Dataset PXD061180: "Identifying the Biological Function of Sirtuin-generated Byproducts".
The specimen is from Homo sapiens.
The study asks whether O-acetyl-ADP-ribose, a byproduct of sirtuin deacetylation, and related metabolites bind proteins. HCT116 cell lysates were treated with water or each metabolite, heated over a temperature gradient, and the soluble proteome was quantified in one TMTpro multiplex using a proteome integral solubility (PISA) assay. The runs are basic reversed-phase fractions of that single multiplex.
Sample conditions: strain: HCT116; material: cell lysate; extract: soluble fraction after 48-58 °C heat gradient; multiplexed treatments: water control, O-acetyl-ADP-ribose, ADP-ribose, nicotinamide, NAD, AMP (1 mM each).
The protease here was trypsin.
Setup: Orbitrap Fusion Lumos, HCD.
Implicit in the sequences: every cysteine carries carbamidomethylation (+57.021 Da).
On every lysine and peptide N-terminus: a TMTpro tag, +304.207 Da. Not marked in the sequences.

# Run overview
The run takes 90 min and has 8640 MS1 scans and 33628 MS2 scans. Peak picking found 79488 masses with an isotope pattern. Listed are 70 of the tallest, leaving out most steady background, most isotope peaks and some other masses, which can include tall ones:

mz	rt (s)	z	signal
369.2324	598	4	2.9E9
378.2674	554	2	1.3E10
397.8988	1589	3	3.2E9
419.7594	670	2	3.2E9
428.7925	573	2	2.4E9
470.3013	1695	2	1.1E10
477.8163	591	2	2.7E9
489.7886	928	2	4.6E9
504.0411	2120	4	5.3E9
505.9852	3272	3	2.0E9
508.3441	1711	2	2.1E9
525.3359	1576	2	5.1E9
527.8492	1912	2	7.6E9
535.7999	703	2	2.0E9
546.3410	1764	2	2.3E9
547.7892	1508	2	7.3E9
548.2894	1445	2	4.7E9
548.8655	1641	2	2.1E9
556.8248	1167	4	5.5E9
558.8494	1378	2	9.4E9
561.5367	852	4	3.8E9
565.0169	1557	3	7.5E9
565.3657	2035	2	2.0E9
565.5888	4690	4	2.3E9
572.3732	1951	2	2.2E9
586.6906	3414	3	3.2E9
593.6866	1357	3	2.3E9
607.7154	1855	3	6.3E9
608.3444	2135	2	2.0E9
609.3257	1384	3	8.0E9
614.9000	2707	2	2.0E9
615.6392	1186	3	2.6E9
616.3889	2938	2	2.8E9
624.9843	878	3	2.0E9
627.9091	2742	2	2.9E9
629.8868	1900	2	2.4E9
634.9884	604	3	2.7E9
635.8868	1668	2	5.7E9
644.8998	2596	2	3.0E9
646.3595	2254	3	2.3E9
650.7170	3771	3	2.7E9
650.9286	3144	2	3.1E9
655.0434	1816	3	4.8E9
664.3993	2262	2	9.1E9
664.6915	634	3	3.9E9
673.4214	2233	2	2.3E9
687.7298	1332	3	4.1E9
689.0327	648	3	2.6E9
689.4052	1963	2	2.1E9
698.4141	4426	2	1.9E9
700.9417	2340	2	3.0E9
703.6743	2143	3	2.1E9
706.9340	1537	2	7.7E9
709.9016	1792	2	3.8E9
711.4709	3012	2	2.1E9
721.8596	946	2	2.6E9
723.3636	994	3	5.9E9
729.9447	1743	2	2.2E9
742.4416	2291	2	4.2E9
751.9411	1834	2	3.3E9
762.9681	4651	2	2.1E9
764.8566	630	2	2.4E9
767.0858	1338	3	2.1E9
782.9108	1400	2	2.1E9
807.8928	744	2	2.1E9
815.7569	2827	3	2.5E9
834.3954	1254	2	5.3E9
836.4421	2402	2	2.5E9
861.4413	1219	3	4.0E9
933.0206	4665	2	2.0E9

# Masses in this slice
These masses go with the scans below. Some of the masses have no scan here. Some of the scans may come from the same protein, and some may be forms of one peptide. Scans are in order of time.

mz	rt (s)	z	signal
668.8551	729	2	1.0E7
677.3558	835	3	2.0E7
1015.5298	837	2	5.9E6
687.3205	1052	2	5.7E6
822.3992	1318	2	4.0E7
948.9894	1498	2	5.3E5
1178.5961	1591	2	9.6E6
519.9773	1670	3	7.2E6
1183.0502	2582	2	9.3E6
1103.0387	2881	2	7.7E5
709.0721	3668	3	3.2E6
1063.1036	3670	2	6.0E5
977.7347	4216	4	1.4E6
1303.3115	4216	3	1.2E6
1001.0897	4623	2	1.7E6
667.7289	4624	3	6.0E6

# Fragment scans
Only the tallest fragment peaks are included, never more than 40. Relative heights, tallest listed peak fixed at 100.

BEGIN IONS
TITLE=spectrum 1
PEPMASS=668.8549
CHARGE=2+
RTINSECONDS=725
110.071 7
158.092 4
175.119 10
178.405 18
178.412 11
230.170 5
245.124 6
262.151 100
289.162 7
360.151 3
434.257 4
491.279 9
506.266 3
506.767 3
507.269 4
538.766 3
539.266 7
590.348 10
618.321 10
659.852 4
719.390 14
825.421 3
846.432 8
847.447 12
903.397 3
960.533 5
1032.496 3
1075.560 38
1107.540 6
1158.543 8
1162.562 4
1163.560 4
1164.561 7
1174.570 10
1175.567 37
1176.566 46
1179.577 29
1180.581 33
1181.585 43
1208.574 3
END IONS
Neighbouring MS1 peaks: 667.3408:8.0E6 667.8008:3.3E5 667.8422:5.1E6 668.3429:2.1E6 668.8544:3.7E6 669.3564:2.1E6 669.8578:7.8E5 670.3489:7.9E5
Identified fragments: 175.119 [y1+ +R], 262.151 [y2+ +S], 618.321 [y5+ +QLD], 846.432 [y7+ +VE], 491.279 [b2+ +GE], 590.348 [b3+ +V], 719.390 [b4+ +E], 847.447 [b5+ +Q], 960.533 [b6+ +L], 1075.560 [b7+ +D], 158.092 [y1-NH3+], 245.124 [y2-NH3+], 360.151 [y3-NH3+], 659.852 [precursor-H2O++]
Ranked matches:
1. GEVEQLDSR, probability 99%
From: Consortin (CNST, Q6PJW8)

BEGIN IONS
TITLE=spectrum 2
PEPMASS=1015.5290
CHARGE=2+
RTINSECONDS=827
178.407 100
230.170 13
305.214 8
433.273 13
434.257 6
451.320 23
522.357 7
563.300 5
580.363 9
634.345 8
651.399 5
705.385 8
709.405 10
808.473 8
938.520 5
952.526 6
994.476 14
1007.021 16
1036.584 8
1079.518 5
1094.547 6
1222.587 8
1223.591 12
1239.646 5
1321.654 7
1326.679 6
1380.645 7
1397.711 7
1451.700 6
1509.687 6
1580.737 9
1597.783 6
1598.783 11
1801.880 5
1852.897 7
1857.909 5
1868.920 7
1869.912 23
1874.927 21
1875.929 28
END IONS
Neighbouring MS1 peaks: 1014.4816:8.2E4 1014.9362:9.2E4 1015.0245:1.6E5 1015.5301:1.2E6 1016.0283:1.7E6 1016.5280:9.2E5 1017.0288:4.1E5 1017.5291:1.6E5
Identified fragments: 451.320 [y1+ +K], 580.363 [y2+ +E], 709.405 [y3+ +E], 808.473 [y4+ +V], 1036.584 [y6+ +VE], 1597.783 [y12+], 433.273 [b1+ +Q], 634.345 [b3+ +SN], 705.385 [b4+ +A], 994.476 [b7+ +SSD], 1222.587 [b9+ +VE], 1321.654 [b10+ +V], 1007.021 [precursor-NH3++], 305.214 [intact tag], 1598.783 [y12+ isotope]
Ranked matches:
1. QSNASSDVEVEEK, probability 99%
From: PC4 and SFRS1-interacting protein (PSIP1, O75475)

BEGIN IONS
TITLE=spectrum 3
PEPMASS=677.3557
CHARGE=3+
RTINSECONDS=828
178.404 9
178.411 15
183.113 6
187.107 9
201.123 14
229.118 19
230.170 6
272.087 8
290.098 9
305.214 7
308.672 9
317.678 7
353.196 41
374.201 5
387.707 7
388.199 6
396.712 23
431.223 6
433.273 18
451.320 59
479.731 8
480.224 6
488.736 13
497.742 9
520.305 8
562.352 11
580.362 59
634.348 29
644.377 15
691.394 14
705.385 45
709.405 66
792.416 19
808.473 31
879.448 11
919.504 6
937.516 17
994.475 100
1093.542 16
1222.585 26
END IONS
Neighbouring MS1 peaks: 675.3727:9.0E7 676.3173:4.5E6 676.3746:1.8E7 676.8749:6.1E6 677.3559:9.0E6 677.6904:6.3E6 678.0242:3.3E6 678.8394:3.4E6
The same neutral mass as scan 2, at another charge and at about the same time. Recurring here: scan 2's b3+, b4+, b7+, b9+, y1+, y2+, y3+ and y4+.
Identified fragments: 451.320 [y1+ +K], 580.362 [y2+ +E], 709.405 [y3+ +E], 808.473 [y4+ +V], 937.516 [y5+ +E], 433.273 [b1+ +Q], 520.305 [b2+ +S], 634.348 [b3+ +N], 705.385 [b4+ +A], 792.416 [b5+ +S], 879.448 [b6+ +S], 994.475 [b7+ +D], 1093.542 [b8+ +V], 1222.585 [b9+ +E], 562.352 [y2-H2O+], 691.394 [y3-H2O+], 919.504 [y5-H2O+], 201.123 [internal VE-CO], 229.118 [internal VE], 272.087 [internal SSD-H2O], 290.098 [internal SSD], 305.214 [intact tag]
Ranked matches:
1. QSNASSDVEVEEK, probability 99%
From: PC4 and SFRS1-interacting protein (PSIP1, O75475)

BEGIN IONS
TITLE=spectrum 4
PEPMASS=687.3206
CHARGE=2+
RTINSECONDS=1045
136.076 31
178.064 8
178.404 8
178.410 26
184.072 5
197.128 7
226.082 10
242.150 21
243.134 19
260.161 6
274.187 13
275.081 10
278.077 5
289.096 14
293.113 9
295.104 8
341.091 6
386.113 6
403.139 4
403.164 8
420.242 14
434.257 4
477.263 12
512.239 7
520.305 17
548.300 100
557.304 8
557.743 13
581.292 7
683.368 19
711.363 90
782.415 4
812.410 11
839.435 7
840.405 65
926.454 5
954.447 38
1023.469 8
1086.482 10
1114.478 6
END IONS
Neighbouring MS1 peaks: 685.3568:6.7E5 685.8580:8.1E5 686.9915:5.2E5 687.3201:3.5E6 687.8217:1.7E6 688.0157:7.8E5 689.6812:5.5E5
Identified fragments: 260.161 [y2+ +QL], 420.242 [b1+ +D], 477.263 [b2+ +G], 548.300 [b3+ +A], 711.363 [b4+ +Y], 840.405 [b5+ +E], 954.447 [b6+ +N], 1114.478 [b7+ +C], 242.150 [y2-H2O+], 243.134 [y2-NH3+], 403.164 [y3-NH3+], 520.305 [a3+], 683.368 [a4+], 812.410 [a5+], 926.454 [a6+], 1086.482 [a7+], 275.081 [internal NC], 289.096 [internal CQ], 293.113 [internal YE], 403.139 [internal NCQ], 136.076 [imm Y]
Ranked matches:
1. DGAYENCQL, probability 99%
From: Microfibril-associated glycoprotein 3 (MFAP3, P55082)

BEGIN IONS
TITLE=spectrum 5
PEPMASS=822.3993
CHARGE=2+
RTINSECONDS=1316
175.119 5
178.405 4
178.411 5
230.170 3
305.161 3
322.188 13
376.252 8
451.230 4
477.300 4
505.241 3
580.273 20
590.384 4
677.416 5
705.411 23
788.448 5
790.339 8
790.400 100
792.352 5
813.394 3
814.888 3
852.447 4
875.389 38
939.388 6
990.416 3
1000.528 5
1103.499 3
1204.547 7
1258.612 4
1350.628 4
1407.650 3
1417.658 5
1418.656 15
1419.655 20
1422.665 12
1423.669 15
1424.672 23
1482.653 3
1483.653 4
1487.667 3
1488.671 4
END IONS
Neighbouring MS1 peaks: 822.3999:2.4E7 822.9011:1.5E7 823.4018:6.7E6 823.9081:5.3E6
Identified fragments: 175.119 [y1+ +R], 322.188 [y2+ +F], 451.230 [y3+ +E], 580.273 [y4+ +E], 792.352 [y6+ +PD], 939.388 [y7+ +M(ox)], 376.252 [b1+ +A], 477.300 [b2+ +T], 590.384 [b3+ +L], 705.411 [b4+ +D], 852.447 [b5+ +M(ox)], 305.161 [y2-NH3+], 875.389 [y7-CH4SO+], 990.416 [y8-CH4SO+], 1103.499 [y9-CH4SO+], 1204.547 [y10-CH4SO+], 788.448 [b5-CH4SO+], 1000.528 [b7-CH4SO+], 1258.612 [b9-CH4SO+], 677.416 [a4+], 790.400 [precursor-CH4SO++], 813.394 [precursor-H2O++]
Ranked matches:
1. ATLDM(ox)PDEEFR, probability 99%
From: UPF0488 protein C8orf33 (C8orf33, Q9H7E9)

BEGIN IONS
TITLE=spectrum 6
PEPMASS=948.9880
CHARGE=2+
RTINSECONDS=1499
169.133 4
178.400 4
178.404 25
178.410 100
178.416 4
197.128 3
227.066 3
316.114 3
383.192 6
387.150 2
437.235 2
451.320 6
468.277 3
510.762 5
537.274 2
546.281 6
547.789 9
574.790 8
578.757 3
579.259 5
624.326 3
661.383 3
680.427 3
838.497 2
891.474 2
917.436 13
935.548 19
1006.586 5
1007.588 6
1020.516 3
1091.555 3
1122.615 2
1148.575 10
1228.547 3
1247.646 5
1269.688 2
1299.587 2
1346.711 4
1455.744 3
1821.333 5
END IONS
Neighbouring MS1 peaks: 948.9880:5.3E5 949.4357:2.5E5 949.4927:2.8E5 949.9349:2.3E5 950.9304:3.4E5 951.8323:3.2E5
Identified fragments: 661.383 [b3+ +QVE], 891.474 [b5+ +TE], 1020.516 [b6+ +E], 1091.555 [b7+ +A], 1148.575 [b8+ +G], 1247.646 [b9+ +V], 1346.711 [b10+ +V]
Ranked matches:
1. QVETEEAGVVTTATAS, probability 90%
From: PC4 and SFRS1-interacting protein (PSIP1, O75475)

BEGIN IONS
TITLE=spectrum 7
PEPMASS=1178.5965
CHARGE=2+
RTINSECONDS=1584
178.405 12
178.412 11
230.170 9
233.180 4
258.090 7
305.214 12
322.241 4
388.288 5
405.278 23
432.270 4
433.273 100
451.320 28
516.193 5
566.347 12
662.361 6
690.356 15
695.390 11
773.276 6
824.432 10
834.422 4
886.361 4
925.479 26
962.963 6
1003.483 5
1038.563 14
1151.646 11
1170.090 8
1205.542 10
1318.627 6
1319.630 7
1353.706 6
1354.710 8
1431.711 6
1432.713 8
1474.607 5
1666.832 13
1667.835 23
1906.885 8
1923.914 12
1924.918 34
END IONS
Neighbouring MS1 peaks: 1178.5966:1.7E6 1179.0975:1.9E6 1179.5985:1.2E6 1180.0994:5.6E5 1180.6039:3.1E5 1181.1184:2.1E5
Identified fragments: 451.320 [y1+ +K], 566.347 [y2+ +D], 695.390 [y3+ +E], 824.432 [y4+ +E], 925.479 [y5+ +T], 1038.563 [y6+ +I], 1151.646 [y7+ +I], 1353.706 [y9+ +SD], 1666.832 [y12+ +PSE], 1923.914 [y14+ +PC], 433.273 [b1+ +Q], 690.356 [b3+ +PC], 1003.483 [b6+ +PSE], 1205.542 [b8+ +SD], 1318.627 [b9+ +I], 1431.711 [b10+ +I], 1906.885 [y14-NH3+], 405.278 [a1+], 662.361 [a3+], 1170.090 [precursor-NH3++], 258.090 [internal PC], 516.193 [internal PSESD], 305.214 [intact tag], 1319.630 [b9+ isotope], 1354.710 [y9+ isotope], 1432.713 [b10+ isotope], 1667.835 [y12+ isotope]
Ranked matches:
1. QPCPSESDIITEEDK, probability 99%
From: PC4 and SFRS1-interacting protein (PSIP1, O75475)

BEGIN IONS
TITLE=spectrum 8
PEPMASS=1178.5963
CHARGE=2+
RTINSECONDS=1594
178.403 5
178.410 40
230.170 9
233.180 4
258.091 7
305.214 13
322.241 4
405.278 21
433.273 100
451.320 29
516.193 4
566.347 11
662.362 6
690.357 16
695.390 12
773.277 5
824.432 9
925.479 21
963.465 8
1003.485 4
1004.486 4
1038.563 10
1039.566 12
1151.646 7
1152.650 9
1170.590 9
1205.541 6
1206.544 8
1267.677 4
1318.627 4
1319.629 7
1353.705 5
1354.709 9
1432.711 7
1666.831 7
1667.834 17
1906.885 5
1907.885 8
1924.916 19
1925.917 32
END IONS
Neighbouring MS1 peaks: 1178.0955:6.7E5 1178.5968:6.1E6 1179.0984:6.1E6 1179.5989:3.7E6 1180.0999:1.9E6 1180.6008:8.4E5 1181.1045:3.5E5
Same precursor as scan 7 and at about the same time. Recurring here: scan 7's y2+, y3+, y4+, y5+, y6+, y7+, y9+ and y12+.
Identified fragments: 451.320 [y1+ +K], 566.347 [y2+ +D], 695.390 [y3+ +E], 824.432 [y4+ +E], 925.479 [y5+ +T], 1038.563 [y6+ +I], 1151.646 [y7+ +I], 1353.705 [y9+ +SD], 1666.831 [y12+ +PSE], 433.273 [b1+ +Q], 690.357 [b3+ +PC], 1003.485 [b6+ +PSE], 1205.541 [b8+ +SD], 1318.627 [b9+ +I], 1906.885 [y14-NH3+], 405.278 [a1+], 662.362 [a3+], 258.091 [internal PC], 516.193 [internal PSESD], 305.214 [intact tag], 1004.486 [b6+ isotope], 1039.566 [y6+ isotope], 1152.650 [y7+ isotope], 1206.544 [b8+ isotope], 1907.885 [y14-NH3+ isotope]
Ranked matches:
1. QPCPSESDIITEEDK, probability 99%
From: PC4 and SFRS1-interacting protein (PSIP1, O75475)

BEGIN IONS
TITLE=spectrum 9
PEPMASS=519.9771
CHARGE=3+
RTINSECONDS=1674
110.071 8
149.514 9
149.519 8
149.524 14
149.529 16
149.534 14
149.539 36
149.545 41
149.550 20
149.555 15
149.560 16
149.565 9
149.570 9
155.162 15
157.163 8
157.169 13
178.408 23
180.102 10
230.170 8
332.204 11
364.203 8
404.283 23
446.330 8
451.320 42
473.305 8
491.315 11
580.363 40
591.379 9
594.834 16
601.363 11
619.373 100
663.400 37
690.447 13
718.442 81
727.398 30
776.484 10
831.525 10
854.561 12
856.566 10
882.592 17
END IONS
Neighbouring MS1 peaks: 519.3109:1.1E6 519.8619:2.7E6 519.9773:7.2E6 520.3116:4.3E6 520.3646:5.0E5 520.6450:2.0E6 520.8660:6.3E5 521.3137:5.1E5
Identified fragments: 451.320 [y1+ +K], 580.363 [y2+ +E], 727.398 [y3+ +M(ox)], 364.203 [y3++], 404.283 [b1+ +V], 491.315 [b2+ +S], 619.373 [b3+ +Q], 718.442 [b4+ +V], 831.525 [b5+ +I], 663.400 [y3-CH4SO+], 332.204 [y3-CH4SO++], 776.484 [y4-CH4SO+], 473.305 [b2-H2O+], 601.363 [b3-H2O+], 591.379 [a3+], 690.447 [a4+]
Ranked matches:
1. VSQVIM(ox)EK, probability 99%
From: PC4 and SFRS1-interacting protein (PSIP1, O75475)

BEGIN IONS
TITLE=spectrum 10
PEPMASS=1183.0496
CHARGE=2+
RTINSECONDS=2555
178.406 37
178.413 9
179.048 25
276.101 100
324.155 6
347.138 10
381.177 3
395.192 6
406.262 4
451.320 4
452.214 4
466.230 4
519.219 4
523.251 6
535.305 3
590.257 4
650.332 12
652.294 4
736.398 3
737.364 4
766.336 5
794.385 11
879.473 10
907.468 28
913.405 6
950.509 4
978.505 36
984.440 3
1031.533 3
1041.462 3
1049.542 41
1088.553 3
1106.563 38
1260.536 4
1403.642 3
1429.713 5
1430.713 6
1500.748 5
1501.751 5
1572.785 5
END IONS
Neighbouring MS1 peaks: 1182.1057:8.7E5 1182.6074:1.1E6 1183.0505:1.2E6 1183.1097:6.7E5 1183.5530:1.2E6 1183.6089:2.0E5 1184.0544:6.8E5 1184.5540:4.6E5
Identified fragments: 179.048 [y1+ +C], 276.101 [y2+ +P], 347.138 [y3+ +A], 406.262 [b1+ +T], 535.305 [b2+ +E], 650.332 [b3+ +D], 737.364 [b4+ +S], 794.385 [b5+ +G], 907.468 [b6+ +L], 978.505 [b7+ +A], 1049.542 [b8+ +A], 1106.563 [b9+ +G], 1429.713 [b12+ +PPE], 1500.748 [b13+ +A], 1031.533 [b8-H2O+], 1088.553 [b9-H2O+], 879.473 [a6+], 950.509 [a7+], 324.155 [internal PPE], 381.177 [internal GPPE], 395.192 [internal PPEA], 466.230 [internal PPEAA], 523.251 [internal PPEAAG], 1430.713 [b12+ isotope], 1501.751 [b13+ isotope]
Ranked matches:
1. TEDSGLAAGPPEAAGENFAPC, probability 99%
From: FLYWCH family member 2 (FLYWCH2, Q96CP2)

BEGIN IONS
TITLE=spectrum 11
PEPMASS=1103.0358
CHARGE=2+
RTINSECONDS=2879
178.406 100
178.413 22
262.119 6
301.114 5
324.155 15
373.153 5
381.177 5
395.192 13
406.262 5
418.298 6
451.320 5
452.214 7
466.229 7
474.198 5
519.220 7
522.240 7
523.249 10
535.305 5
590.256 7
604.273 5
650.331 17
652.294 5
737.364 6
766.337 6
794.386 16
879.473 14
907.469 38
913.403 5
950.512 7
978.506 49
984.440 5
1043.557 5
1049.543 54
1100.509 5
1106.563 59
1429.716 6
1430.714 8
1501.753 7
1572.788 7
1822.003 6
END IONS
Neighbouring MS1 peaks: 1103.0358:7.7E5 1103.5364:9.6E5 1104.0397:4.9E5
Relative to scan 10, the neutral mass is about 160.03 Da lighter. The peaks in common include scan 10's b3+, b4+, b5+, b6+, b7+, b8+, b9+ and b12+.
Identified fragments: 406.262 [b1+ +T], 535.305 [b2+ +E], 650.331 [b3+ +D], 737.364 [b4+ +S], 794.386 [b5+ +G], 907.469 [b6+ +L], 978.506 [b7+ +A], 1049.543 [b8+ +A], 1106.563 [b9+ +G], 1429.716 [b12+ +PPE], 984.440 [y10-H2O+], 879.473 [a6+], 950.512 [a7+], 262.119 [internal NF], 301.114 [internal GEN], 324.155 [internal PPE], 381.177 [internal GPPE], 395.192 [internal PPEA], 466.229 [internal PPEAA], 523.249 [internal PPEAAG], 1430.714 [b12+ isotope]
Ranked matches:
1. TEDSGLAAGPPEAAGENFAP, probability 99%
From: FLYWCH family member 2 (FLYWCH2, Q96CP2)

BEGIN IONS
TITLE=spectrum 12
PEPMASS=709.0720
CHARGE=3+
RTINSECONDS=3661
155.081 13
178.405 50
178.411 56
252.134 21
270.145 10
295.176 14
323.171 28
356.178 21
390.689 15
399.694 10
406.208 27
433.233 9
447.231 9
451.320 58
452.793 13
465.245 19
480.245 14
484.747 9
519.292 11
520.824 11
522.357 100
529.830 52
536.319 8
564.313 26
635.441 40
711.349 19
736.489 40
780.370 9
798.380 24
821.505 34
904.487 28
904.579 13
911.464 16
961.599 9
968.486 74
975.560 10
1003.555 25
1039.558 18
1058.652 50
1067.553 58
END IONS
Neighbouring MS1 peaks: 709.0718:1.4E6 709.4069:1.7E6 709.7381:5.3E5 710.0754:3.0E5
Identified fragments: 451.320 [y1+ +K], 522.357 [y2+ +A], 635.441 [y3+ +L], 736.489 [y4+ +T], 904.579 [y6+ +PA], 452.793 [y6++], 961.599 [y7+ +G], 1058.652 [y8+ +P], 529.830 [y8++], 465.245 [b1+ +C], 564.313 [b2+ +V], 711.349 [b3+ +M(ox)], 798.380 [b4+ +S], 911.464 [b5+ +L], 968.486 [b6+ +G], 1067.553 [b7+ +V], 520.824 [y8-H2O++], 780.370 [b4-H2O+], 904.487 [b6-CH4SO+], 1003.555 [b7-CH4SO+], 536.319 [a2+], 1039.558 [a7+], 155.081 [internal PG], 252.134 [internal PGP], 270.145 [internal PAT], 323.171 [internal PGPA]
Ranked matches:
1. CVM(ox)SLGVPGPATLAK, probability 99%
From: FLYWCH family member 2 (FLYWCH2, Q96CP2)

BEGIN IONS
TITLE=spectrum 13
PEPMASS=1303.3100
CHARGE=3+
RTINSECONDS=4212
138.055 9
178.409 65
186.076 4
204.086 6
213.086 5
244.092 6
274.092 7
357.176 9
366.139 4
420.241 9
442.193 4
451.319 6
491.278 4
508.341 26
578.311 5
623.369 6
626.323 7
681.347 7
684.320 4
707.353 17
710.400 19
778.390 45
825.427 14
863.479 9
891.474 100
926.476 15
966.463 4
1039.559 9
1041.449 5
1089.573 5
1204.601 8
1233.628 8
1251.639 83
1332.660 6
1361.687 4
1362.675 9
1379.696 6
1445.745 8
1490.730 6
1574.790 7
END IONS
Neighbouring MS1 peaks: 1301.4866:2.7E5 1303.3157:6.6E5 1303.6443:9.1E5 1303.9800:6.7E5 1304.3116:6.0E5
Identified fragments: 451.319 [y1+ +K], 508.341 [y2+ +G], 623.369 [y3+ +D], 710.400 [y4+ +S], 825.427 [y5+ +D], 926.476 [y6+ +T], 1039.559 [y7+ +L], 1251.639 [y9+ +PD], 626.323 [y9++], 1379.696 [y10+ +Q], 420.241 [b1+ +D], 491.278 [b2+ +A], 578.311 [b3+ +S], 707.353 [b4+ +E], 778.390 [b5+ +A], 891.474 [b6+ +L], 1089.573 [b8+ +PT], 1204.601 [b9+ +D], 1332.660 [b10+ +Q], 1445.745 [b11+ +L], 1574.790 [b12+ +E], 1233.628 [y9-H2O+], 1361.687 [y10-H2O+], 1362.675 [y10-NH3+], 681.347 [y10-H2O++], 1490.730 [y11-NH3+], 863.479 [a6+], 213.086 [internal PD], 244.092 [internal DQ], 357.176 [internal DQL], 442.193 [internal PTDQ], 684.320 [internal PTDQLE]
Ranked matches:
1. DASEALPTDQLENNELNELQQPDLTDSDGK, probability 99%
From: Consortin (CNST, Q6PJW8)

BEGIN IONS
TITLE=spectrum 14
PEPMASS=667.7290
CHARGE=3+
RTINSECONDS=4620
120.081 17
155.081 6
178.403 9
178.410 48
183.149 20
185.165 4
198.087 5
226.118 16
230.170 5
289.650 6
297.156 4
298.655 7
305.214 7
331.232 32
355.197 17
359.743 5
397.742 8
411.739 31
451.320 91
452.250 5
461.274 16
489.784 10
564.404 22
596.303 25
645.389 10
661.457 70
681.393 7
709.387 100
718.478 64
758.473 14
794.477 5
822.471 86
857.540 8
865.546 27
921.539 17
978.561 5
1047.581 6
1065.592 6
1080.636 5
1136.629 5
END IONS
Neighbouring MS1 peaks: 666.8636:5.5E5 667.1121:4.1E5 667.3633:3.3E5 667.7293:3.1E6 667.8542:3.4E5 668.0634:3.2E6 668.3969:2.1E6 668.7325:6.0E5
Identified fragments: 451.320 [y1+ +K], 564.404 [y2+ +I], 661.457 [y3+ +P], 331.232 [y3++], 718.478 [y4+ +G], 359.743 [y4++], 865.546 [y5+ +F], 1080.636 [y8+ +GSA], 452.250 [b1+ +M(ox)], 596.303 [b3+ +SG], 709.387 [b4+ +L], 822.471 [b5+ +I], 921.539 [b6+ +V], 978.561 [b7+ +G], 1065.592 [b8+ +S], 1136.629 [b9+ +A], 645.389 [b4-CH4SO+], 758.473 [b5-CH4SO+], 857.540 [b6-CH4SO+], 1047.581 [b8-H2O+], 681.393 [a4+], 794.477 [a5+], 155.081 [internal GP], 120.081 [imm F], 305.214 [intact tag]
Ranked matches:
1. M(ox)SGLIVGSAFGPIK, probability 99%
From: General transcription factor 3C polypeptide 4 (GTF3C4, Q9UKN8)

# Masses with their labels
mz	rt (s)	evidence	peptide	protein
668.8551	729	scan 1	GEVEQLDSR	CNST
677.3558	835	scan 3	QSNASSDVEVEEK	PSIP1
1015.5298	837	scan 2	QSNASSDVEVEEK	PSIP1
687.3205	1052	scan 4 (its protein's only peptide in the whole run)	DGAYENCQL	MFAP3 (rests on one peptide)
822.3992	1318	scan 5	ATLDM(ox)PDEEFR	C8orf33
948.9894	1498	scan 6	QVETEEAGVVTTATAS	PSIP1
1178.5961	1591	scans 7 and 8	QPCPSESDIITEEDK	PSIP1
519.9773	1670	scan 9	VSQVIM(ox)EK	PSIP1
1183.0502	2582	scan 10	TEDSGLAAGPPEAAGENFAPC	FLYWCH2
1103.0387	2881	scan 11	TEDSGLAAGPPEAAGENFAP	FLYWCH2
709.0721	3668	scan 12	CVM(ox)SLGVPGPATLAK	FLYWCH2
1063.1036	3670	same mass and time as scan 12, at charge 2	CVM(ox)SLGVPGPATLAK	FLYWCH2
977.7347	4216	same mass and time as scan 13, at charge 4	DASEALPTDQLENNELNELQQPDLTDSDGK	CNST
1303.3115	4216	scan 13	DASEALPTDQLENNELNELQQPDLTDSDGK	CNST
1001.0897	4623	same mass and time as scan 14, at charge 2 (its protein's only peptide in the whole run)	M(ox)SGLIVGSAFGPIK	GTF3C4 (rests on one peptide)
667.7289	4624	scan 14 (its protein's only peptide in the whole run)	M(ox)SGLIVGSAFGPIK	GTF3C4 (rests on one peptide)

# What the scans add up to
- Scans 1 and 13: 2 peptides of Consortin (CNST, Q6PJW8). These scans cover residues 179-187 and 466-495 of its 725 residues.
- Scans 2, 3, 6, 7, 8 and 9: 4 peptides of PC4 and SFRS1-interacting protein (PSIP1, O75475). These scans cover residues 101-113, 156-171, 202-216 and 408-415 of its 530 residues.
- Scans 10, 11 and 12: 3 peptides of FLYWCH family member 2 (FLYWCH2, Q96CP2). These scans cover residues 64-78 and 112-132 of its 140 residues.